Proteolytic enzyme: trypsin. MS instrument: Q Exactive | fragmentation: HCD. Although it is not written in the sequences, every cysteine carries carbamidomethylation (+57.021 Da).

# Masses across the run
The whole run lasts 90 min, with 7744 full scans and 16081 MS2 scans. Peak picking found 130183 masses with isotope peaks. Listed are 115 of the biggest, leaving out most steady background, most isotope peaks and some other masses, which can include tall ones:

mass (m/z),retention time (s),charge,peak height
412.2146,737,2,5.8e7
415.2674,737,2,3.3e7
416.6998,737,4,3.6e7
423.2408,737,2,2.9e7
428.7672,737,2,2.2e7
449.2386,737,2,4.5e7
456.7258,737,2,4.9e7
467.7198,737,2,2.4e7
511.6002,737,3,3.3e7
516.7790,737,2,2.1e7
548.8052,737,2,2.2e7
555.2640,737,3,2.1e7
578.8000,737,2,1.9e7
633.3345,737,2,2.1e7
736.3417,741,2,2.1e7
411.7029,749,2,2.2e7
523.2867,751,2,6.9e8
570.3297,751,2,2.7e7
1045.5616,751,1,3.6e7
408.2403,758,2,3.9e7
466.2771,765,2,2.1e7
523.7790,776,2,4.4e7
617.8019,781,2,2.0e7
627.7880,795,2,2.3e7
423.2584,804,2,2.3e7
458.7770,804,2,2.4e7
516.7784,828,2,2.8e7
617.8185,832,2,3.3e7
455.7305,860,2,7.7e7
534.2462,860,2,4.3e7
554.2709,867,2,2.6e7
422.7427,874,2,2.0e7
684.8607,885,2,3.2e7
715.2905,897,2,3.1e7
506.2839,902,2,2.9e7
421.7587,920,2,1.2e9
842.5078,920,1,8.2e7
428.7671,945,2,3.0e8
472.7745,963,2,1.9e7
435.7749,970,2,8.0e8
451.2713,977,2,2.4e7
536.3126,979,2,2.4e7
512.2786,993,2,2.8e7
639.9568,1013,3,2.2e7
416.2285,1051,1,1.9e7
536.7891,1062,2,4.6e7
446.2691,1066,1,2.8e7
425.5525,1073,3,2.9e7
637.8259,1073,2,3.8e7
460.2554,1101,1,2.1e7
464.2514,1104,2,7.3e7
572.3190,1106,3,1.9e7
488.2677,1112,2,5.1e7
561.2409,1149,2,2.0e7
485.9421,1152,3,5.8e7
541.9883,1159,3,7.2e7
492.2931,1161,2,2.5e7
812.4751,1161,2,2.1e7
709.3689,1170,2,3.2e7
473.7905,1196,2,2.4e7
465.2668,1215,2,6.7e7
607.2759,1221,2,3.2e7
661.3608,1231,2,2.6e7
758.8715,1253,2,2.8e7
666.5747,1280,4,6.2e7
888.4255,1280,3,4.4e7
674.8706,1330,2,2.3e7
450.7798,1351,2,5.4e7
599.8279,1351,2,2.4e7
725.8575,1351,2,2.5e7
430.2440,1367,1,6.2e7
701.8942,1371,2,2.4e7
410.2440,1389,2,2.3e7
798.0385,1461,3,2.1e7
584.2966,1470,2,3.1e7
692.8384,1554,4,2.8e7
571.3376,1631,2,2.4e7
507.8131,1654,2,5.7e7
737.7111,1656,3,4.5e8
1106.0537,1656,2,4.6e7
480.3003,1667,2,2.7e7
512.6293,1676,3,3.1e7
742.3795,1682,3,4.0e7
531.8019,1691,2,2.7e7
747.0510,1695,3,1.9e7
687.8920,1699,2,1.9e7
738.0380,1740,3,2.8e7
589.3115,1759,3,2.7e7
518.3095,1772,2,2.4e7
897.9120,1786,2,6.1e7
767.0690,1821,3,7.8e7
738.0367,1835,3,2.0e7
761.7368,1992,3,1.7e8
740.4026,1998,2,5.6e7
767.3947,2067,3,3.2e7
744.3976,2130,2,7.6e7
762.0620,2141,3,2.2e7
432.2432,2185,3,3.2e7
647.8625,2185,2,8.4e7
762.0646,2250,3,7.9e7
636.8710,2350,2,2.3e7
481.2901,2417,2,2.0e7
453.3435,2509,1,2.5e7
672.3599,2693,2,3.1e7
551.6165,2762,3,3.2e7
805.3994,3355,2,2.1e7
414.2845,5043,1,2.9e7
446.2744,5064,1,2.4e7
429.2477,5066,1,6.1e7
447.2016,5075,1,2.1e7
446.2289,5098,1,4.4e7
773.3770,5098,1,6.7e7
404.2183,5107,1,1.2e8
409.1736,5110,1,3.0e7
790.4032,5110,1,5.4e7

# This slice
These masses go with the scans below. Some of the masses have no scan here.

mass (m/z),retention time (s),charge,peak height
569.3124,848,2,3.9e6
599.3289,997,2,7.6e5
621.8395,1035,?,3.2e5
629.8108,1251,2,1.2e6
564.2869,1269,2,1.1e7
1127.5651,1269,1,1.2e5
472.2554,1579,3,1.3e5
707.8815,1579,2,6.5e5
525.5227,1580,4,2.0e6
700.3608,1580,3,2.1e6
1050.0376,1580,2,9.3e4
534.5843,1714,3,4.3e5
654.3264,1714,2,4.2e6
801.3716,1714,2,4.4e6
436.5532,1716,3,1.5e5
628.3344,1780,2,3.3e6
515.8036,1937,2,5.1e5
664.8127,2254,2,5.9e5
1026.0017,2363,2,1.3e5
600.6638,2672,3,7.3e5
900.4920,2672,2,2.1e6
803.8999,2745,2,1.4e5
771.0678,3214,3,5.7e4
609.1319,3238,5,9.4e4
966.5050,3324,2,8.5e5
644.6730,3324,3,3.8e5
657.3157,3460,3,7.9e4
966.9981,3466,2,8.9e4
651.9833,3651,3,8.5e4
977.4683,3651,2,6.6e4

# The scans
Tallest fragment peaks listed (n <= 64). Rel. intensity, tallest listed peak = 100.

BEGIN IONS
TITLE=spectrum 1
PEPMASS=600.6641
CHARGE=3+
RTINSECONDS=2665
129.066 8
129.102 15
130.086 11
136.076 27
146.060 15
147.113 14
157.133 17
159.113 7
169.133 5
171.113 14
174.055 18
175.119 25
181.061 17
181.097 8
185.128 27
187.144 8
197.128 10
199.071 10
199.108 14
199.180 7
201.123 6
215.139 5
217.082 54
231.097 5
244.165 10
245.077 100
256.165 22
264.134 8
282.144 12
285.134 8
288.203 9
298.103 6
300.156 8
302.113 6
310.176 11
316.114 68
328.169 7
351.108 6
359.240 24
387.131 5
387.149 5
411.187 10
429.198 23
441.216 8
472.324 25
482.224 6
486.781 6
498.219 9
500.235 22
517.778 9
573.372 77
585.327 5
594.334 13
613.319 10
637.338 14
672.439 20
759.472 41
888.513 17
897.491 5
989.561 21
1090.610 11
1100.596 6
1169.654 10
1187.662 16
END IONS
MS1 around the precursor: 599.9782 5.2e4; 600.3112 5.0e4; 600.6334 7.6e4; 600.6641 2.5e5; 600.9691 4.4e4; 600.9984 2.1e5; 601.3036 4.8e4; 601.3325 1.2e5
Annotated peaks: y(1) +R (175.119), y(2) +L (288.203), y(3) +A (359.240), y(4) +I (472.324), y(5) +T (573.372), y(6) +V (672.439), y(7) +S (759.472), y(8) +E (888.513), y(9) +T (989.561), y(10) +T (1090.610), y(11) +P (1187.662), y(11)(2+) (594.334), b(2) +DE (245.077), b(3) +A (316.114), b(4) +L (429.198), b(5) +A (500.235), b(6) +L (613.319), y(11)-H2O (1169.654), y(11)-H2O(2+) (585.327), b(3)-H2O (298.103), b(4)-H2O (411.187), b(5)-H2O (482.224), a(2) (217.082), int. AL-CO (157.133), int. PT-CO (171.113), int. PT-H2O (181.097), int. AL (185.128), int. TI-CO (187.144), int. TI-H2O (197.128), int. PT (199.108), int. VT (201.123), int. TI (215.139), int. TE (231.097), int. ALA (256.165), int. PTT-H2O (282.144), int. PTT (300.156)
Putative peptide: DEALALPTTESVTIALR 99%

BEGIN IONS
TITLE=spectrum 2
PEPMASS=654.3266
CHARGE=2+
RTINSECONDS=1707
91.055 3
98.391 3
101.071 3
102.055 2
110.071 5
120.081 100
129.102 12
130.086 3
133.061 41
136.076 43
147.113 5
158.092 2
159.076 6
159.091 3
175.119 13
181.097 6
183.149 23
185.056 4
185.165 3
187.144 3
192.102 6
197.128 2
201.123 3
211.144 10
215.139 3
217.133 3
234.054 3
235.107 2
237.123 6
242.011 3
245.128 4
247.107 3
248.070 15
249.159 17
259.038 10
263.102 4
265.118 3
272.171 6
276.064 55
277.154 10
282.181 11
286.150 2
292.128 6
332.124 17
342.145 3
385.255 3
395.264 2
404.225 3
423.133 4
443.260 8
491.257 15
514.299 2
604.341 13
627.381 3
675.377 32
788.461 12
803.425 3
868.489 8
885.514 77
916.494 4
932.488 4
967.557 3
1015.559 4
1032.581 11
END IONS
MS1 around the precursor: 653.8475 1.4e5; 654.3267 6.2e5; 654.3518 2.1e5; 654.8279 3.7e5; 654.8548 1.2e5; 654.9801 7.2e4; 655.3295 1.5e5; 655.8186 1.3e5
Annotated peaks: y(1) +R (175.119), y(3) +TQ (404.225), y(4) +S (491.257), y(5) +L (604.341), y(6) +A (675.377), y(7) +I (788.461), y(8) +P (885.514), y(8)(2+) (443.260), y(9) +F (1032.581), b(2) +DC (276.064), b(3) +F (423.133), y(1)-NH3 (158.092), y(2)-NH3 (286.150), y(8)-NH3 (868.489), y(9)-NH3 (1015.559), a(2) (248.070), int. PI-CO (183.149), int. LS (201.123), int. PI (211.144), int. FP-CO (217.133), int. FP (245.128), int. PIA (282.181), int. PIAL (395.264), immonium Q (101.071), immonium F (120.081)
Putative peptide: DCFPIALSTQR 99%
Probably mixed in: YQVGTMIEIPR, 2+, precursor 653.85. Ions: y(2) (272.171), b(2) (292.128), y(3) (385.255), y(4) (514.299), y(5) (627.381), y(8) (916.494)

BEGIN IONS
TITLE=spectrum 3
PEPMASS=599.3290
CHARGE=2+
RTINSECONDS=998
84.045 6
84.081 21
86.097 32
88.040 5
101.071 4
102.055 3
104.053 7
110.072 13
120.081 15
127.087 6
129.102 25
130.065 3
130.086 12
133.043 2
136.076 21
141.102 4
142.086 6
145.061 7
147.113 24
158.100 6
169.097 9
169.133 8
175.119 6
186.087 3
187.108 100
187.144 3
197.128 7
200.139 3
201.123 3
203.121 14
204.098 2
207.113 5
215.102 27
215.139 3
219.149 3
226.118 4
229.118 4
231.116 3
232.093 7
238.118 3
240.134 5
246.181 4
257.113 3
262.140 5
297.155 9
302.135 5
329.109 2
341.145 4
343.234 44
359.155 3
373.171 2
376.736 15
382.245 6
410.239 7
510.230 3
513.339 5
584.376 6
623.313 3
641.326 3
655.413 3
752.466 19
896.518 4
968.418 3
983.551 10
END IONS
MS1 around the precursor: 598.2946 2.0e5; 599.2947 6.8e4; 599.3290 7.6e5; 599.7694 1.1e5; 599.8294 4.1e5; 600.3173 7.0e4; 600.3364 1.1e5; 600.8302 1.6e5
Annotated peaks: y(1) +K (147.113), y(2) +V (246.181), y(3) +P (343.234), y(5) +GI (513.339), y(6) +A (584.376), y(7) +A (655.413), y(8) +P (752.466), y(8)(2+) (376.736), y(10) +GS (896.518), y(11) +S (983.551), b(2) +DV (215.102), b(3) +S (302.135), b(4) +G (359.155), y(1)-H2O (129.102), y(1)-NH3 (130.086), b(4)-H2O (341.145), a(1) (88.040), a(2) (187.108), int. PA-CO (141.102), int. SG (145.061), int. PA (169.097), int. PV-CO (169.133), int. PV (197.128), int. SGS (232.093), int. PAA (240.134), int. PAAG (297.155), int. PAAGI (410.239), immonium K-NH3 (84.081), immonium L/I (86.097)
Putative peptide: DVSGSPAAGIPVK 99%

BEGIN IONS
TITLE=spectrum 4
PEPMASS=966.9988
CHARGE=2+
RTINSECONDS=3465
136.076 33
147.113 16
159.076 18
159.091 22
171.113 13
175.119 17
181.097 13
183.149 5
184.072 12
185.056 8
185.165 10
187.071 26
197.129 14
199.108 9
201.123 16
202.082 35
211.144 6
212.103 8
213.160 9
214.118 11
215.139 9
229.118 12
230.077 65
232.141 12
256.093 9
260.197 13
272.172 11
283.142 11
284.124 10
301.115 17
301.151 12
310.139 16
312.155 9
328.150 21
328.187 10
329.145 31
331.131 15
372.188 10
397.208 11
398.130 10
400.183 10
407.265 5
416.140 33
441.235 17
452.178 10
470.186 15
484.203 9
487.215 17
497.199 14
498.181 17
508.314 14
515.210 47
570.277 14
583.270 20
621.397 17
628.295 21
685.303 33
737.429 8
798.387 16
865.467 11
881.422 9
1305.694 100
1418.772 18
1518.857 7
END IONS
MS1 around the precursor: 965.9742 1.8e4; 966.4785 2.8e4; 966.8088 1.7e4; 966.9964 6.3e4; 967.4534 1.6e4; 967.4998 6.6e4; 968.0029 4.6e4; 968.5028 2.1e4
Annotated peaks: y(1) +K (147.113), y(2) +L (260.197), y(3) +F (407.265), y(4) +T (508.314), y(5) +I (621.397), y(7) +ED (865.467), y(11) (1305.694), y(12) +L (1418.772), b(2) +DA (187.071), b(3) +N (301.115), b(4) +N[+0.9840] (416.140), b(5) +V (515.210), b(6) +L (628.295), b(4)-H2O (398.130), b(5)-H2O (497.199), b(5)-NH3 (498.181), a(2) (159.076), a(5) (487.215), int. PTE-H2O (310.139), int. PTE (328.150), int. N[+0.9840]VL (328.187), int. NN[+0.9840]V (329.145), int. ANN[+0.9840]V (400.183), int. LPTE (441.235), int. PTEIE (570.277), int. PTEIED (685.303)
Putative peptide: DANN[+0.9840]VLPTEIEDITFLK 90% or DAN[+0.9840]NVLPTEIEDITFLK 10%
The site of the modification is ambiguous.

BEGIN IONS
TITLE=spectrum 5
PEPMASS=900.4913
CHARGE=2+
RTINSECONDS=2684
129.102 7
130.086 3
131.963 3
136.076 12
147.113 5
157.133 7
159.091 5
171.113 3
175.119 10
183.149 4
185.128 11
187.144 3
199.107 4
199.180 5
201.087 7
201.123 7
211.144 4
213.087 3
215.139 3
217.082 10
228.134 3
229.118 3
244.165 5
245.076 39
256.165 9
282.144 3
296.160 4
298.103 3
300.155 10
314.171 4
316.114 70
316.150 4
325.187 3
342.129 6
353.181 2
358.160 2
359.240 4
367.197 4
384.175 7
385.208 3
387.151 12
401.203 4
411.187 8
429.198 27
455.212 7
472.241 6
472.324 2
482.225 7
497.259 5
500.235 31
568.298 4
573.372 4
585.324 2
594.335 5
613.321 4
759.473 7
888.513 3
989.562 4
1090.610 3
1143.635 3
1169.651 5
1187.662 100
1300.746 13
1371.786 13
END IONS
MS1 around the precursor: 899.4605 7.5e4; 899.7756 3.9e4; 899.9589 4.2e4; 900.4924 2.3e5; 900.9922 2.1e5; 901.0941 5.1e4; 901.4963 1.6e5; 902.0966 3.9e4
Same neutral mass as scan 1, in a different charge state and at about the same time. The peaks in common include scan 1's y(4), y(5), y(7), y(8), y(9), y(10), y(11) and y(11)(2+).
Annotated peaks: y(1) +R (175.119), y(3) +AL (359.240), y(4) +I (472.324), y(5) +T (573.372), y(7) +SV (759.473), y(8) +E (888.513), y(9) +T (989.562), y(10) +T (1090.610), y(11) +P (1187.662), y(11)(2+) (594.335), y(12) +L (1300.746), y(13) +A (1371.786), b(2) +DE (245.076), b(3) +A (316.114), b(4) +L (429.198), b(5) +A (500.235), b(6) +L (613.321), y(11)-H2O (1169.651), y(11)-H2O(2+) (585.324), b(3)-H2O (298.103), b(4)-H2O (411.187), b(5)-H2O (482.225), a(2) (217.082), a(4) (401.203), a(5) (472.241), int. AL-CO (157.133), int. PT-CO (171.113), int. LP-CO (183.149), int. AL (185.128), int. TI-CO (187.144), int. PT (199.107), int. EA (201.087), int. VT (201.123), int. LP (211.144), int. TI (215.139), int. ALA (256.165), int. PTT-H2O (282.144), int. EAL-H2O (296.160), int. PTT (300.155), int. EAL (314.171), int. ESV (316.150), int. EALA (385.208)
Putative peptide: DEALALPTTESVTIALR 99%

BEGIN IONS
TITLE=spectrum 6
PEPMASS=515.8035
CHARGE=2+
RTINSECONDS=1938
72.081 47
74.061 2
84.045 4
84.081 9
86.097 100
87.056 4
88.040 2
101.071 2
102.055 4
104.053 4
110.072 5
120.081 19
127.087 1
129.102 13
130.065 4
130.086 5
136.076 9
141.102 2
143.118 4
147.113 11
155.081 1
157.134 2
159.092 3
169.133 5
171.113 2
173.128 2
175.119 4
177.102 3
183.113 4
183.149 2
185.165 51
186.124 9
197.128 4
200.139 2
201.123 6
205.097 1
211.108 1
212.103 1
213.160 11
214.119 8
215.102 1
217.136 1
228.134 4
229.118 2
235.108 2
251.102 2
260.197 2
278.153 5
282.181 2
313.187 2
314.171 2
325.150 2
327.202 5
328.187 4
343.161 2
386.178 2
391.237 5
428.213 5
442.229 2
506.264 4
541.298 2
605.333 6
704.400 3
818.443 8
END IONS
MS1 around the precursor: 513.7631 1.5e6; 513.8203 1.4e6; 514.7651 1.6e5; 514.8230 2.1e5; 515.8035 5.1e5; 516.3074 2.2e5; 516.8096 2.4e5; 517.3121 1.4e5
Annotated peaks: y(1) +K (147.113), y(2) +M (278.153), y(3) +L (391.237), y(4) +D (506.264), y(5) +V (605.333), y(6) +V (704.400), y(7) +N (818.443), b(2) +VI (213.160), b(3) +N (327.202), y(1)-H2O (129.102), y(1)-NH3 (130.086), a(2) (185.165), int. NV-CO (186.124), int. IN-CO (200.139), int. DL-CO (201.123), int. NV (214.119), int. VD (215.102), int. IN (228.134), int. DL (229.118), int. NVV (313.187), int. VVD (314.171), int. VDL (328.187), int. NVVD (428.213), immonium V (72.081), immonium K-NH3 (84.081), immonium L/I (86.097), immonium N (87.056), immonium D (88.040), immonium M (104.053)
Putative peptide: VINVVDLMK 99%

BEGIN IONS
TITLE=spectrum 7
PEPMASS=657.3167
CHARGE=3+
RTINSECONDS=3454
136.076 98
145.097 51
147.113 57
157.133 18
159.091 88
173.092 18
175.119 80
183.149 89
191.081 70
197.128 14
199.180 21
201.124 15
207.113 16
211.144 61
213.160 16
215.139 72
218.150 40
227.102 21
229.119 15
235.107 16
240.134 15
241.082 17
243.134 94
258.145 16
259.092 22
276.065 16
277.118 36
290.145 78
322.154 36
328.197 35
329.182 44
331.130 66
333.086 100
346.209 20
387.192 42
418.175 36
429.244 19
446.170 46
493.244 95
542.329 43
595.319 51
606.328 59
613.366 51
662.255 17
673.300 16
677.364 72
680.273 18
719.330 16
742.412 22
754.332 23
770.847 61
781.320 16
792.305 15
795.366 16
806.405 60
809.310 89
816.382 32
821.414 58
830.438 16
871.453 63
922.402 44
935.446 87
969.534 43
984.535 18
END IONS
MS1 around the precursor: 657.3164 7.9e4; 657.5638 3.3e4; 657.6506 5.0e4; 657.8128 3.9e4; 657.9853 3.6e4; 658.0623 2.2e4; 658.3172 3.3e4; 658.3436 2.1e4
Annotated peaks: y(1) +K (147.113), y(2) +A (218.150), y(3) +Q (346.209), y(4) +M[+15.9949] (493.244), y(5) +L (606.328), y(6) +A (677.364), y(7) +E (806.405), y(8) +E (935.446), b(2) +CD (276.065), b(3) +G (333.086), b(4) +L (446.170), b(6) +SF (680.273), b(7) +E (809.310), b(8) +I (922.402), y(2)-NH3 (201.124), y(3)-H2O (328.197), y(3)-NH3 (329.182), y(4)-CH4SO (429.244), y(5)-CH4SO (542.329), y(6)-CH4SO (613.366), y(7)-CH4SO (742.412), y(8)-CH4SO (871.453), y(9)-CH4SO (984.535), b(6)-H2O (662.255), a(4) (418.175), a(7) (781.320), int. GLS-H2O (240.134), int. GLS (258.145)
Putative peptide: CDGLSFEILEEALM[+15.9949]QAK 99%

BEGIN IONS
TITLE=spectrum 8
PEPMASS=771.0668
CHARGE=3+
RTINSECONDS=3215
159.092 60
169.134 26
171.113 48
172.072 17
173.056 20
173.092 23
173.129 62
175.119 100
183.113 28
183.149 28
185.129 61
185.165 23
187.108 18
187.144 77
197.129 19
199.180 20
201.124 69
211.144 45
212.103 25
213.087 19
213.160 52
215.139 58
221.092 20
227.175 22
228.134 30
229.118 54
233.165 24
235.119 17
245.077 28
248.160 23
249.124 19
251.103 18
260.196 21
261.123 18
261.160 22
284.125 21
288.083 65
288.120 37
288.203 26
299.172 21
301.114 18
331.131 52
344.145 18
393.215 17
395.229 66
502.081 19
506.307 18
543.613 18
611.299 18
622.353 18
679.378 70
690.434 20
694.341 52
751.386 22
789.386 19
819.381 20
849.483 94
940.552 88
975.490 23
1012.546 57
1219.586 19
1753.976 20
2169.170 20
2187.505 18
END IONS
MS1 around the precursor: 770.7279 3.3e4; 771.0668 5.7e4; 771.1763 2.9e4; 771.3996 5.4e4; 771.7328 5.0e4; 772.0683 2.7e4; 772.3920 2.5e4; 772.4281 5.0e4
Annotated peaks: y(2) +TK (248.160), y(3) +F (395.229), y(6) +GAV (622.353), y(7) +G (679.378), y(9) +GL (849.483), y(10) +Y (1012.546), b(2) +TA (173.092), b(3) +D (288.120), b(6)-H2O (611.299)
Putative peptide: TADEVIALANDSVYGLGGAVFTK 90%

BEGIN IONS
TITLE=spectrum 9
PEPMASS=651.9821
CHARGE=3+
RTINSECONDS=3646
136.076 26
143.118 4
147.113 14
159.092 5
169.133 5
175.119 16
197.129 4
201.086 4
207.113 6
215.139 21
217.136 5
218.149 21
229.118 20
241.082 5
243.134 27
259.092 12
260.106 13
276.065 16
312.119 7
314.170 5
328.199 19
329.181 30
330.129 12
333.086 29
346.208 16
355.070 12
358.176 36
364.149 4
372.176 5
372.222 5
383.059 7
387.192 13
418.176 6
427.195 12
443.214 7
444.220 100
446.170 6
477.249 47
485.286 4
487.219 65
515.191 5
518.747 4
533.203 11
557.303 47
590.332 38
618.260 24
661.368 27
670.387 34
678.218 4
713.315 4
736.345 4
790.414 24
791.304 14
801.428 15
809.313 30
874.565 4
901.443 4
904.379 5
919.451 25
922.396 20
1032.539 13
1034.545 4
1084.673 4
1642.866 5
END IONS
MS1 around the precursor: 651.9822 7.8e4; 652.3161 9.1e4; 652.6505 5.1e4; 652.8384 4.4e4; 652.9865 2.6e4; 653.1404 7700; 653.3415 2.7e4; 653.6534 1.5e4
Against scan 7, the neutral mass is about 16.00 Da lighter. Shared peaks include that scan's b(2), b(3), b(4), b(7), b(8), y(1), y(2) and y(3). Shifted by that mass: scan 7's y(4) to 477.249, y(5) to 590.332, y(6) to 661.368, y(7) to 790.414, y(8) to 919.451.
Annotated peaks: y(1) +K (147.113), y(2) +A (218.149), y(3) +Q (346.208), y(4) +M (477.249), y(5) +L (590.332), y(6) +A (661.368), y(7) +E (790.414), y(8) +E (919.451), y(9) +L (1032.539), b(2) +CD (276.065), b(3) +G (333.086), b(4) +L (446.170), b(5) +S (533.203), b(7) +FE (809.313), b(8) +I (922.396), y(3)-H2O (328.199), y(3)-NH3 (329.181), y(7)-NH3(2+) (387.192), y(8)-H2O (901.443), b(5)-H2O (515.191), b(7)-H2O (791.304), b(8)-H2O (904.379), a(4) (418.176), int. EEA-H2O (312.119), int. EAL (314.170), int. EEA (330.129), int. SFE (364.149), int. LEE (372.176), int. LEEA (443.214)
Putative peptide: CDGLSFEILEEALMQAK 99%

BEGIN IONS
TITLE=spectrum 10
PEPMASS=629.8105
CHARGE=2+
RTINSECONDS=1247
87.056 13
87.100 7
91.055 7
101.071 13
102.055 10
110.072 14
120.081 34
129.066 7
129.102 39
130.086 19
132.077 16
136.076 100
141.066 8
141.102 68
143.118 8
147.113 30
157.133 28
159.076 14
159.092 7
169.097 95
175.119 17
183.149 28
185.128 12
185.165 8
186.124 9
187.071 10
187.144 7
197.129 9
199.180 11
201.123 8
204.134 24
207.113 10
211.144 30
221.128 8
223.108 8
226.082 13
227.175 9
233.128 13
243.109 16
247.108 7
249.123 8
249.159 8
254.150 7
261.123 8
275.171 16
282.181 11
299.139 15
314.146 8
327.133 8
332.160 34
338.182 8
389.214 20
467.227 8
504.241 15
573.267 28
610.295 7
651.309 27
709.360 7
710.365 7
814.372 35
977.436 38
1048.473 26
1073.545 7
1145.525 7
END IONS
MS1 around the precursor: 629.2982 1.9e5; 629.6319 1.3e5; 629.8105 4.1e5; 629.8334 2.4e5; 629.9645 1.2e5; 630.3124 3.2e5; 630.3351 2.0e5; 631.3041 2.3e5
Annotated peaks: y(1) +K (147.113), y(2) +G (204.134), y(3) +A (275.171), y(4) +N (389.214), y(5) +D (504.241), y(6) +F (651.309), y(7) +Y (814.372), y(8) +Y (977.436), y(9) +A (1048.473), y(10) +P (1145.525), y(10)(2+) (573.267), b(2) +IP (211.144), b(3) +A (282.181), y(1)-H2O (129.102), y(1)-NH3 (130.086), y(2)-H2O (186.124), a(2) (183.149), int. AG-CO (101.071), int. AG (129.066), int. PA-CO (141.102), int. PA (169.097), int. NAG (243.109), int. YY-CO (299.139), int. YY (327.133), int. PAY (332.160), immonium N (87.056), immonium F (120.081), immonium Y (136.076)
Putative peptide: IPAYYFDNAGK 99%

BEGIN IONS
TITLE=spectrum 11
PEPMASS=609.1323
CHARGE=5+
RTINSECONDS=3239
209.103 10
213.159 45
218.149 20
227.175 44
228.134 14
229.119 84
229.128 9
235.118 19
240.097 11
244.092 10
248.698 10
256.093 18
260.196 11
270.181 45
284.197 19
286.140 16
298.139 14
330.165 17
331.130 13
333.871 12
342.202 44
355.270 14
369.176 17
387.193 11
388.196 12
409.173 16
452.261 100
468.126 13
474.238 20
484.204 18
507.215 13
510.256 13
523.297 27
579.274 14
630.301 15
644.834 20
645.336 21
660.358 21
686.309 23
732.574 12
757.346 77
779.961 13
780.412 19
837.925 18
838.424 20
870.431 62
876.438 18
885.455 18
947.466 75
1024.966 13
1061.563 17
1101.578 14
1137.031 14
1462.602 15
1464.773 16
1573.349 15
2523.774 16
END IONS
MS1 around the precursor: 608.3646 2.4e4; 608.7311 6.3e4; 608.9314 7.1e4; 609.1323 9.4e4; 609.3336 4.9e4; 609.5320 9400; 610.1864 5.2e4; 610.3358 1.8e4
Annotated peaks: y(2) +AK (218.149), y(4) +PH (452.261), y(5) +A (523.297), y(6) +H (660.358), y(7)(2+) +D (388.196), y(8) +T (876.438), y(9) +A (947.466), y(9)(2+) (474.238), y(12)(2+) +DLI (644.834), y(15)(2+) +GTI (780.412), y(16)(2+) +D (837.925), b(6) (686.309), b(7) +A (757.346), b(8) +L (870.431), y(17)-H2O(2+) (885.455), int. HA (209.103), int. LV (213.159), int. LL (227.175), int. LD (229.119), int. PH (235.118), int. DQ (244.092), int. LVG (270.181), int. GLL (284.197), int. LDG (286.140), int. TID (330.165), int. LLD (342.202), y(12)(2+)+i (645.336), y(16)(2+)+i (838.424)
Putative peptide: NKEDQAALLVGLLDGTIDLIATDHAPHAK isolated at M+2 90%

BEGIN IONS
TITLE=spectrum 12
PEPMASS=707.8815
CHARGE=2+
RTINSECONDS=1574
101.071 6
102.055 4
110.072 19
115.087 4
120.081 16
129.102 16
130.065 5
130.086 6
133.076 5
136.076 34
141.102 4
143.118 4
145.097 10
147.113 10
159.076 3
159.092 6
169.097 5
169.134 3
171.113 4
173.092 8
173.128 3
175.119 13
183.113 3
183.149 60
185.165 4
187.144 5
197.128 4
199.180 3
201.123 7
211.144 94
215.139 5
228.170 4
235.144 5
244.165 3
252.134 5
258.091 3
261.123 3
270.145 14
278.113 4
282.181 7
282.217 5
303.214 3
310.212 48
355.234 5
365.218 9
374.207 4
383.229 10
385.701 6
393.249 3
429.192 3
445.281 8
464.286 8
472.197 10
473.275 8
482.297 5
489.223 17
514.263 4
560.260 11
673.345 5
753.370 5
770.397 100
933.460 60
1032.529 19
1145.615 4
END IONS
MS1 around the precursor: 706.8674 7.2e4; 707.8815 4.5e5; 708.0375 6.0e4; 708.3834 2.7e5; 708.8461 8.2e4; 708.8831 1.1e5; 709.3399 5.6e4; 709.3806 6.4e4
Annotated peaks: y(1) +R (175.119), y(4) +PCG (489.223), y(5) +A (560.260), y(6) +L (673.345), y(7) +P (770.397), y(7)(2+) (385.701), y(8) +Y (933.460), y(9) +V (1032.529), y(10) +L (1145.615), b(2) +TA (173.092), b(3) +P (270.145), b(4) +L (383.229), b(5) +V (482.297), y(4)-NH3 (472.197), y(7)-NH3 (753.370), b(3)-H2O (252.134), b(4)-H2O (365.218), b(5)-H2O (464.286), a(2) (145.097), a(4) (355.234), int. AP-CO (141.102), int. AP (169.097), int. PL-CO (183.149), int. PL (211.144), int. PC (258.091), int. YP (261.123), int. APL (282.181), int. PLV (310.212), int. YPL (374.207), int. PLVY (473.275), immonium Y (136.076)
Putative peptide: TAPLVYPLAPCGR 99%

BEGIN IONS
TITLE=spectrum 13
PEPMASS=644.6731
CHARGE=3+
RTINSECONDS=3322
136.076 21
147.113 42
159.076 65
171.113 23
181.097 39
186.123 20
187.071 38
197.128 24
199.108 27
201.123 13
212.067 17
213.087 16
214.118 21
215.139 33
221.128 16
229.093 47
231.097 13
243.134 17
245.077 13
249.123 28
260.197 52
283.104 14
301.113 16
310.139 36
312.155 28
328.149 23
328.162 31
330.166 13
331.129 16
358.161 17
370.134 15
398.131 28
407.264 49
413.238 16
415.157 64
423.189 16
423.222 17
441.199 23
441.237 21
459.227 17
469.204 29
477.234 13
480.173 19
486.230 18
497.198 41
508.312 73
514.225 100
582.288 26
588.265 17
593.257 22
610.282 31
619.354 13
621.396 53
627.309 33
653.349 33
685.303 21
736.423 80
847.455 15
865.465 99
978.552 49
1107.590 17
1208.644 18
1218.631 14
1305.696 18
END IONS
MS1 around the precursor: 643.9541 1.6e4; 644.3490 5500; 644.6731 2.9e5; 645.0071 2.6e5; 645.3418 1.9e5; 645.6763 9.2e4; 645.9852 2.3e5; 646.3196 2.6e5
Relative to scan 4, this peptide measures about 0.99 Da lighter. Shared peaks include scan 4's b(3), y(1), y(2), y(3), y(4), y(5), y(7) and y(11). Shifted by that mass: scan 4's b(4) to 415.157, b(5) to 514.225, b(6) to 627.309.
Annotated peaks: y(1) +K (147.113), y(2) +L (260.197), y(3) +F (407.264), y(4) +T (508.312), y(5) +I (621.396), y(6) +D (736.423), y(7) +E (865.465), y(8) +I (978.552), y(9) +E (1107.590), y(10) +T (1208.644), y(11) +P (1305.696), y(11)(2+) (653.349), b(2) +DA (187.071), b(3) +N (301.113), b(4) +N (415.157), b(5) +V (514.225), b(6) +L (627.309), y(7)-H2O (847.455), b(3)-H2O (283.104), b(4)-NH3 (398.131), b(5)-NH3 (497.198), b(6)-NH3 (610.282), a(2) (159.076), a(5) (486.230), int. PT-CO (171.113), int. PT-H2O (181.097), int. NV-CO (186.123), int. IT-H2O (197.128), int. PT (199.108), int. TE-H2O (213.087), int. NV (214.118), int. IT (215.139), int. TF-CO (221.128), int. NN (229.093), int. TE (231.097), int. EI (243.134), int. ED (245.077), int. TF (249.123), int. PTE-H2O (310.139), int. DIT-H2O (312.155), int. PTE (328.149), int. NNV (328.162), int. DIT (330.166), int. IED (358.161), int. LPTE (441.237), int. DITF (477.234), int. PTEIED (685.303)
Putative peptide: DANNVLPTEIEDITFLK 99%

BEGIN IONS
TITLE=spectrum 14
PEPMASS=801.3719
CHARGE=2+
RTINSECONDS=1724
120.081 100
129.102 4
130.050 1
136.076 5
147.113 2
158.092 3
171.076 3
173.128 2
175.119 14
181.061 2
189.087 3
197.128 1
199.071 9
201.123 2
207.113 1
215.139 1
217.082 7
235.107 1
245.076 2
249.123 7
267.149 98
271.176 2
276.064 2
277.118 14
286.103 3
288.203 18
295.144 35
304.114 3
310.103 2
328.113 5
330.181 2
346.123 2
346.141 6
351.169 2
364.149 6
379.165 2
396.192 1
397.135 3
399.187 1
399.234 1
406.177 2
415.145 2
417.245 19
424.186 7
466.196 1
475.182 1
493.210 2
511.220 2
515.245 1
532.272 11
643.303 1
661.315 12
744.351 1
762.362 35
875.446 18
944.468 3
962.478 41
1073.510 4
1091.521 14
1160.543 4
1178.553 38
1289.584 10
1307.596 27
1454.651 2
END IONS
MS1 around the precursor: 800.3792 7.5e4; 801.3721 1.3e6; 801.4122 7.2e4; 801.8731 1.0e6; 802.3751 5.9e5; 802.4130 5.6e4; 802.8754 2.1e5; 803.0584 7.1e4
Annotated peaks: y(1) +R (175.119), y(2) +L (288.203), y(3) +E (417.245), y(4) +D (532.272), y(5) +E (661.315), y(6) +T (762.362), y(7) +L (875.446), y(8) +S (962.478), y(9) +E (1091.521), y(10) +S (1178.553), y(11) +E (1307.596), y(12) +F (1454.651), b(2) +FF (295.144), b(3) +E (424.186), b(4) +S (511.220), y(1)-NH3 (158.092), y(2)-NH3 (271.176), y(3)-H2O (399.234), y(4)-NH3 (515.245), y(5)-H2O (643.303), y(6)-H2O (744.351), y(8)-H2O (944.468), y(9)-H2O (1073.510), y(10)-H2O (1160.543), y(11)-H2O (1289.584), b(3)-H2O (406.177), b(4)-H2O (493.210), a(2) (267.149), a(3) (396.192), int. SL-CO (173.128), int. ES-CO (189.087), int. LT-H2O (197.128), int. ES-H2O (199.071), int. SL (201.123), int. LT (215.139), int. ES (217.082), int. ED (245.076), int. FE-CO (249.123), int. FE (277.118), int. SES-H2O (286.103), int. SES (304.114), int. ESE-H2O (328.113), int. ESE (346.123), int. FES-H2O (346.141), int. FES (364.149), immonium F (120.081)
Putative peptide: FFESESLTEDELR 99%

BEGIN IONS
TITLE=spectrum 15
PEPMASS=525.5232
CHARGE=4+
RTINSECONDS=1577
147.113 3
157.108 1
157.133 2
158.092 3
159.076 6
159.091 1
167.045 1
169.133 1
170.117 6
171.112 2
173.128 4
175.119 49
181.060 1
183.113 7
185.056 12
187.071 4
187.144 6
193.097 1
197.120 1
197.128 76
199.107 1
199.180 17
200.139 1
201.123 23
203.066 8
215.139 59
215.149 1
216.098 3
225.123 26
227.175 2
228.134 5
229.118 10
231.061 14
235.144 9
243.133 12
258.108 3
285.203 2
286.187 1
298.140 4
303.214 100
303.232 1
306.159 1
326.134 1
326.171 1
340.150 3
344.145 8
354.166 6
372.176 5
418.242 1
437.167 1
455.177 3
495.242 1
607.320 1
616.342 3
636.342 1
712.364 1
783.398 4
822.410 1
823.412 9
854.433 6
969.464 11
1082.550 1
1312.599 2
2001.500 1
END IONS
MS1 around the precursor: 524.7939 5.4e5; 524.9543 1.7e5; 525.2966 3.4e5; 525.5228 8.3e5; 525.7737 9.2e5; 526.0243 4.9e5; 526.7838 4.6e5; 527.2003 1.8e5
Annotated peaks: y(1) +R (175.119), y(2) +K (303.214), y(3) +D (418.242), y(5) +PT (616.342), y(11)(2+) (636.342), b(2) +EL (243.133), b(3) +E (372.176), y(1)-H2O (157.108), y(1)-NH3 (158.092), y(2)-H2O (285.203), y(2)-NH3 (286.187), b(2)-H2O (225.123), b(3)-H2O (354.166), a(2) (215.139), int. DA-CO (159.076), int. PT-CO (171.112), int. DA (187.071), int. PT (199.107), int. ID-CO (201.123), int. DD-CO (203.066), int. ID (229.118), int. DD (231.061), int. DAA (258.108), int. IDD (344.145)
Putative peptide: ELEIDDIDAALREPTDKR 90%

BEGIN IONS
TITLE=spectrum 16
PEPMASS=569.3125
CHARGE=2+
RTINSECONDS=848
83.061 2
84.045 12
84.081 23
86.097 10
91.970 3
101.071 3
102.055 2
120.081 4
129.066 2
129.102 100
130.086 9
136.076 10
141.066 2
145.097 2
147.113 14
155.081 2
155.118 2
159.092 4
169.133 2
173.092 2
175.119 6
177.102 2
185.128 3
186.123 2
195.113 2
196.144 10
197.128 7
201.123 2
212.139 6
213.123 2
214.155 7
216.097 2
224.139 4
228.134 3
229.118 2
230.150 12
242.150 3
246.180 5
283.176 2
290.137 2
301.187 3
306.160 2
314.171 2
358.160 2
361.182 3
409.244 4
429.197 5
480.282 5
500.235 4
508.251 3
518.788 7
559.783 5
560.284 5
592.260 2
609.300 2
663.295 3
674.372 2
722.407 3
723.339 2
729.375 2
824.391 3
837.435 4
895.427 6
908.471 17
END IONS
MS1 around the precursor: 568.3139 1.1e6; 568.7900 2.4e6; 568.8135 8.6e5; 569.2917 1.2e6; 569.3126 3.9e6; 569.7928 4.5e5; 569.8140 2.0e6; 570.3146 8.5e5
Annotated peaks: y(1) +K (147.113), y(2) +V (246.180), y(6) (722.407), y(7) +D (837.435), y(8) +A (908.471), b(2) +KT (230.150), b(3) +A (301.187), y(1)-H2O (129.102), y(1)-NH3 (130.086), b(2)-H2O (212.139), b(2)-NH3 (213.123), b(3)-H2O (283.176), immonium K-NH3 (84.081), immonium Y (136.076)
Putative peptide: KTADVDYVVK 80% or TKADVDYVVK 15%
Two adjacent residues could be the other way round.

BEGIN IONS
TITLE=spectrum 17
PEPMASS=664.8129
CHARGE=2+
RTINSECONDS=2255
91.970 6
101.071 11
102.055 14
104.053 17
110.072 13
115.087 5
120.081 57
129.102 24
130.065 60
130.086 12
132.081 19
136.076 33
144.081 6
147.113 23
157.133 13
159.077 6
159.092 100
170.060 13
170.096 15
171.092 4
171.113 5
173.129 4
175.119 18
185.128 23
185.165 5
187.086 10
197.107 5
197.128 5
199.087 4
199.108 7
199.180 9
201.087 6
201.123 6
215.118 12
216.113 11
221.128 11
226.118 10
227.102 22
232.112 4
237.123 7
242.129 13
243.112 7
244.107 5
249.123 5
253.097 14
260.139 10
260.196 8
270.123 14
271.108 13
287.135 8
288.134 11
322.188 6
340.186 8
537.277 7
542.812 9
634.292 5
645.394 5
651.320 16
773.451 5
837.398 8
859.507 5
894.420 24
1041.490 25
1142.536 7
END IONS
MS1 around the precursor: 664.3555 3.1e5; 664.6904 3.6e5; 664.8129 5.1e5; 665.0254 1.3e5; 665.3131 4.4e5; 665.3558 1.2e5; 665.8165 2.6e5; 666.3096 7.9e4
Annotated peaks: y(1) +R (175.119), y(2) +F (322.188), y(4) +NT (537.277), y(5) +N (651.320), y(6) +W (837.398), y(7) +G (894.420), y(8) +F (1041.490), y(9) +T (1142.536), b(2) +WT (288.134), y(5)-NH3 (634.292), b(2)-H2O (270.123), a(2) (260.139), immonium F (120.081), immonium W (159.092)
Putative peptide: WTFGWNNTFR 99%

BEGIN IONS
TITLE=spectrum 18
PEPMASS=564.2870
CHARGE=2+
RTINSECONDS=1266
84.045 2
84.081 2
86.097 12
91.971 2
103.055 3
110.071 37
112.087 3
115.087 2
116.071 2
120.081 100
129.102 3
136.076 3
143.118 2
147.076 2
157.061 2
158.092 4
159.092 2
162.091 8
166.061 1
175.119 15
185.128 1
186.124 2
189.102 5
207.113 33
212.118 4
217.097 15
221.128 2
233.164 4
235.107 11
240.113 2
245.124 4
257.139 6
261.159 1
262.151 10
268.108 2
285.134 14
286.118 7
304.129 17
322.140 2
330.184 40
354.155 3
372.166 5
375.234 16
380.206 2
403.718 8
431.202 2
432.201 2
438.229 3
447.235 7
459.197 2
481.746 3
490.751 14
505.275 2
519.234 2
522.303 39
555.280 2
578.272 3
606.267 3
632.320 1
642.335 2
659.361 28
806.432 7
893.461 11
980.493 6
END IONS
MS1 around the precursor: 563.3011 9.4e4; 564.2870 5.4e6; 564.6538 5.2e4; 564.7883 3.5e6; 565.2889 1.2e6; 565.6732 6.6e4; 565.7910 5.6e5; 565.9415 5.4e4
Annotated peaks: y(1) +R (175.119), y(2) +S (262.151), y(3) +L (375.234), y(4) +F (522.303), y(5) +H (659.361), y(5)(2+) (330.184), y(6) +F (806.432), y(6)(2+) (403.718), y(7) +S (893.461), y(7)(2+) (447.235), y(8) +S (980.493), y(8)(2+) (490.751), b(2) +FS (235.107), b(3) +S (322.140), b(5) +FH (606.267), y(1)-NH3 (158.092), y(2)-NH3 (245.124), y(4)-NH3 (505.275), y(5)-NH3 (642.335), y(7)-H2O(2+) (438.229), y(8)-H2O(2+) (481.746), b(2)-H2O (217.097), b(3)-H2O (304.129), a(2) (207.113), a(5) (578.272), precursor-H2O(2+) (555.280), int. FL-CO (233.164), int. FH-CO (257.139), int. FL (261.159), int. FH (285.134), int. SFH-H2O (354.155), int. SFH (372.166), int. FHF (432.201), int. SSFH (459.197), int. SFHF (519.234), immonium L/I (86.097), immonium H (110.071), immonium R-NH3 (112.087), immonium F (120.081)
Putative peptide: FSSFHFLSR 99%

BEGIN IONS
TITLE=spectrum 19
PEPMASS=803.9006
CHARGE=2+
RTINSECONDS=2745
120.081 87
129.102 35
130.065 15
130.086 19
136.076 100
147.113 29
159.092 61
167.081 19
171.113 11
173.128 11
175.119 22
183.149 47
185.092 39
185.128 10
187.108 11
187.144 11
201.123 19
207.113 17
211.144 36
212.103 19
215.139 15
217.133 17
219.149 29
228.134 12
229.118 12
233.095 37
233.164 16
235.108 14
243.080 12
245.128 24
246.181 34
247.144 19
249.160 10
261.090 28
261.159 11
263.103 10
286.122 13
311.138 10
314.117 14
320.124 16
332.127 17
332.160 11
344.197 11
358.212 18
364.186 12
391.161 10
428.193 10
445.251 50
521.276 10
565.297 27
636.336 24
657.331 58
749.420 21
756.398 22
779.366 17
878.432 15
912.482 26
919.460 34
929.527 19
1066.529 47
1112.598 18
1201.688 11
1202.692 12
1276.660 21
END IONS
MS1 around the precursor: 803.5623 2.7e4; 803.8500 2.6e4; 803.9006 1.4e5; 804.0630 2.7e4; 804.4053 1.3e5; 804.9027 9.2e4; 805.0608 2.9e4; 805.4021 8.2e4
Annotated peaks: y(1) +K (147.113), y(2) +V (246.181), y(5) +GFD (565.297), y(6) +A (636.336), y(7) +L (749.420), y(8) +Y (912.482), y(10) +SL (1112.598), b(2) +EM (261.090), b(3) +A (332.127), y(1)-H2O (129.102), y(1)-NH3 (130.086), b(2)-H2O (243.080), b(3)-H2O (314.117), a(2) (233.095), int. GFD (320.124), int. YSL (364.186), int. AGFD (391.161), immonium F (120.081), immonium Y (136.076)
Putative peptide: EMAYSLYLAGFDVK 99%

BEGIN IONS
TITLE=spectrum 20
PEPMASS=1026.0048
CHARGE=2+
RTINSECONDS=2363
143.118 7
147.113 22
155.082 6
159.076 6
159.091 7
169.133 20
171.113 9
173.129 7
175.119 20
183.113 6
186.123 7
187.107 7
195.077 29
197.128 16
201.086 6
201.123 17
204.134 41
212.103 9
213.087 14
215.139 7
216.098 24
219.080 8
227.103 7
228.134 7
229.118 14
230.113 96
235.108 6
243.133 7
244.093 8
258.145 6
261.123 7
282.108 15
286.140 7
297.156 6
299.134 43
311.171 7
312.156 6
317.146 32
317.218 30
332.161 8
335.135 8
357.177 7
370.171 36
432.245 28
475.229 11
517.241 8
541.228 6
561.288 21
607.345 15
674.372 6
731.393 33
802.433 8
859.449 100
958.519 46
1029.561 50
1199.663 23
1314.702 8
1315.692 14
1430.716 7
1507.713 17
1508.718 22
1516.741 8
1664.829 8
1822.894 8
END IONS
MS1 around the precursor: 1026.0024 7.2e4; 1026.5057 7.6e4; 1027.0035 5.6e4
Annotated peaks: y(1) +K (147.113), y(2) +G (204.134), y(3) +L (317.218), y(4) +D (432.245), y(5) +E (561.288), y(6) +L (674.372), y(7) +G (731.393), y(8) +A (802.433), y(9) +G (859.449), y(10) +V (958.519), y(11) +A (1029.561), y(13) +GL (1199.663), y(16) +SDD (1516.741), b(2) +TQ (230.113), b(3) +S (317.146), y(2)-H2O (186.123), y(2)-NH3 (187.107), b(2)-H2O (212.103), b(2)-NH3 (213.087), b(3)-H2O (299.134), b(4)-H2O (370.171), b(5)-H2O (517.241), int. GL-CO (143.118), int. SA (159.076), int. GL (171.113), int. DL-CO (201.123), int. LE-CO (215.139), int. QS (216.098), int. AVG (228.134), int. DL (229.118), int. FS (235.108), int. LE (243.133), int. DGL (286.140), int. DGLA (357.177)
Putative peptide: TQSAFSDDGLAVGAGLEDLGK 99%

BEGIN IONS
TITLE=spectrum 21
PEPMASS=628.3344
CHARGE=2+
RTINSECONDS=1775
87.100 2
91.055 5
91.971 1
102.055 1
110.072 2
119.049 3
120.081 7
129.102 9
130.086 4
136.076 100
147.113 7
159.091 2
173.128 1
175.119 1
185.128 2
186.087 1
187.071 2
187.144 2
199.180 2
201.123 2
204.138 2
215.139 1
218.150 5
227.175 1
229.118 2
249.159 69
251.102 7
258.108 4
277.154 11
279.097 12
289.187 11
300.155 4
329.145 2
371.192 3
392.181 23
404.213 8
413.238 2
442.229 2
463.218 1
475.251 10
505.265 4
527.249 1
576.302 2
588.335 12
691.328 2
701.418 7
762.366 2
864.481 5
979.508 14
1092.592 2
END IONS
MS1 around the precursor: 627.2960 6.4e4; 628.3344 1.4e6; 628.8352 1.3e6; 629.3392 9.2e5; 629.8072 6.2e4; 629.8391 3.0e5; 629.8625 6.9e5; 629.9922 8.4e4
Annotated peaks: y(1) +K (147.113), y(3) +QE (404.213), y(4) +A (475.251), y(5) +I (588.335), y(6) +I (701.418), y(7) +Y (864.481), y(9) +VE (1092.592), b(3) +YVE (392.181), y(1)-H2O (129.102), y(1)-NH3 (130.086), int. IA (185.128), int. II-CO (199.180), int. VE-CO (201.123), int. II (227.175), int. VE (229.118), int. YI-CO (249.159), int. QE (258.108), int. YI (277.154), int. AQE (329.145), int. IAQE (442.229), int. VEYI (505.265), immonium E (102.055), immonium Y (136.076)
Putative peptide: YVEYIIAQEK 99%

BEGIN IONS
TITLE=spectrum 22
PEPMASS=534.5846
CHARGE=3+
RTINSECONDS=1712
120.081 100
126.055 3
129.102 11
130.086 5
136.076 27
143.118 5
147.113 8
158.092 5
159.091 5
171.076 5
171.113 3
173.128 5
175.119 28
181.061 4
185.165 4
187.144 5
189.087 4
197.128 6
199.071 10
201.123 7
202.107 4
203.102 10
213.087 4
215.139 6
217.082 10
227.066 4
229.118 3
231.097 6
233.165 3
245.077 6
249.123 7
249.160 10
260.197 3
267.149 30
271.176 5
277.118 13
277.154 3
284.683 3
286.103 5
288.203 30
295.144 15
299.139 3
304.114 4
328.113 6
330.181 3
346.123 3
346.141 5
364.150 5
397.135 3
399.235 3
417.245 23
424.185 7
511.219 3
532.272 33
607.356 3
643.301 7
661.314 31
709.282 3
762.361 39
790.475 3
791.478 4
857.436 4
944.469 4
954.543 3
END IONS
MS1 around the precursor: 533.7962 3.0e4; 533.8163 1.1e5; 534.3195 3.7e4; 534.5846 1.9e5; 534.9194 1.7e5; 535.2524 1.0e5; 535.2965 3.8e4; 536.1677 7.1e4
Same neutral mass as scan 14, in a different charge state and at about the same time. Recurring here: that scan's b(3), b(4), y(1), y(2), y(3), y(4), y(5) and y(6).
Annotated peaks: y(1) +R (175.119), y(2) +L (288.203), y(3) +E (417.245), y(4) +D (532.272), y(5) +E (661.314), y(6) +T (762.361), b(2) +FF (295.144), b(3) +E (424.185), b(4) +S (511.219), y(1)-NH3 (158.092), y(2)-NH3 (271.176), y(3)-H2O (399.235), y(5)-H2O (643.301), y(7)-H2O (857.436), y(8)-H2O (944.469), b(6)-H2O (709.282), a(2) (267.149), int. SL-CO (173.128), int. LT-CO (187.144), int. ES-CO (189.087), int. LT-H2O (197.128), int. ES-H2O (199.071), int. SL (201.123), int. TE-CO (203.102), int. TE-H2O (213.087), int. LT (215.139), int. ES (217.082), int. ED-H2O (227.066), int. TE (231.097), int. ED (245.077), int. FE-CO (249.123), int. FE (277.118), int. SES-H2O (286.103), int. SES (304.114), int. ESE-H2O (328.113), int. ESE (346.123), int. FES-H2O (346.141), int. FES (364.150), immonium F (120.081)
Putative peptide: FFESESLTEDELR 99%

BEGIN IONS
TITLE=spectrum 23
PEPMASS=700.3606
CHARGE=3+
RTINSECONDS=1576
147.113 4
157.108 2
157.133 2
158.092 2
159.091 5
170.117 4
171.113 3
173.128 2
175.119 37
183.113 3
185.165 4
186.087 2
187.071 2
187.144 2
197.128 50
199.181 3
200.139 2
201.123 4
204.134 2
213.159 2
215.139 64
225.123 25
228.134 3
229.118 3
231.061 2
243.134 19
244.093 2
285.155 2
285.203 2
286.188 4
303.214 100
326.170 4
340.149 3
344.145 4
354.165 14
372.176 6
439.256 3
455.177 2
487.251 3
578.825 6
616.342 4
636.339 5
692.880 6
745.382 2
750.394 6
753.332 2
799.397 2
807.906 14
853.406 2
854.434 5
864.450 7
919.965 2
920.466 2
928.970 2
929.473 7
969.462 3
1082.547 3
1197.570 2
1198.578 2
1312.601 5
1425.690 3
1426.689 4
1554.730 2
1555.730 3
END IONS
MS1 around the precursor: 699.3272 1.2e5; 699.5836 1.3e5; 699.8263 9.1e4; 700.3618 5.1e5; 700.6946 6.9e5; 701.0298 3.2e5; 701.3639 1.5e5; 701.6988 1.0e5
Same neutral mass as scan 15, in a different charge state and at about the same time. Recurring here: that scan's b(2), b(3), y(1), y(2), y(5) and y(11)(2+).
Annotated peaks: y(1) +R (175.119), y(2) +K (303.214), y(5) +PTD (616.342), y(6) +E (745.382), y(10)(2+) (578.825), y(11)(2+) +D (636.339), y(12)(2+) +I (692.880), y(13)(2+) +D (750.394), y(14)(2+) +D (807.906), y(15)(2+) +I (864.450), y(16)(2+) +E (928.970), b(2) +EL (243.134), b(3) +E (372.176), b(11) (1198.578), y(1)-H2O (157.108), y(1)-NH3 (158.092), y(2)-H2O (285.203), y(2)-NH3 (286.188), y(14)-NH3(2+) (799.397), y(16)-H2O(2+) (919.965), b(2)-H2O (225.123), b(3)-H2O (354.165), a(2) (215.139), int. DA (187.071), int. ID-CO (201.123), int. ID (229.118), int. DD (231.061), int. IDD (344.145), y(16)-H2O(2+)+i (920.466)
Putative peptide: ELEIDDIDAALREPTDKR 99%

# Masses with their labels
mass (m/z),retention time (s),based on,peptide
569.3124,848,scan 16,KTADVDYVVK (uncertain)
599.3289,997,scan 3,DVSGSPAAGIPVK
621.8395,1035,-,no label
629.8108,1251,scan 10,IPAYYFDNAGK
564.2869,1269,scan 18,FSSFHFLSR
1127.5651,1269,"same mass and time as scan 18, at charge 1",FSSFHFLSR
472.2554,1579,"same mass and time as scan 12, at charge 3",TAPLVYPLAPCGR
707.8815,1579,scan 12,TAPLVYPLAPCGR
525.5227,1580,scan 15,ELEIDDIDAALREPTDKR
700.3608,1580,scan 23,ELEIDDIDAALREPTDKR
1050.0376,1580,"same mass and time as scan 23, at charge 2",ELEIDDIDAALREPTDKR
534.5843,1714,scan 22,FFESESLTEDELR
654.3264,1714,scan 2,DCFPIALSTQR
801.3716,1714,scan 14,FFESESLTEDELR
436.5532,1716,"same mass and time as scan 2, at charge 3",DCFPIALSTQR
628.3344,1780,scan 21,YVEYIIAQEK
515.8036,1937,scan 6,VINVVDLMK
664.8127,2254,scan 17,WTFGWNNTFR
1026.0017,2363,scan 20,TQSAFSDDGLAVGAGLEDLGK
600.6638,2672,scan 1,DEALALPTTESVTIALR
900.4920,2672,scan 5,DEALALPTTESVTIALR
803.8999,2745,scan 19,EMAYSLYLAGFDVK
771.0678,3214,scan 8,TADEVIALANDSVYGLGGAVFTK
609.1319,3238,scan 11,NKEDQAALLVGLLDGTIDLIATDHAPHAK isolated at M+2
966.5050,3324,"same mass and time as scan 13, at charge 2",DANNVLPTEIEDITFLK
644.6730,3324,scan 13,DANNVLPTEIEDITFLK
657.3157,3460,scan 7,CDGLSFEILEEALM[+15.9949]QAK
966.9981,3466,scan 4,DANN[+0.9840]VLPTEIEDITFLK (site uncertain)
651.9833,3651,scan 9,CDGLSFEILEEALMQAK
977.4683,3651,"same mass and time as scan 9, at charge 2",CDGLSFEILEEALMQAK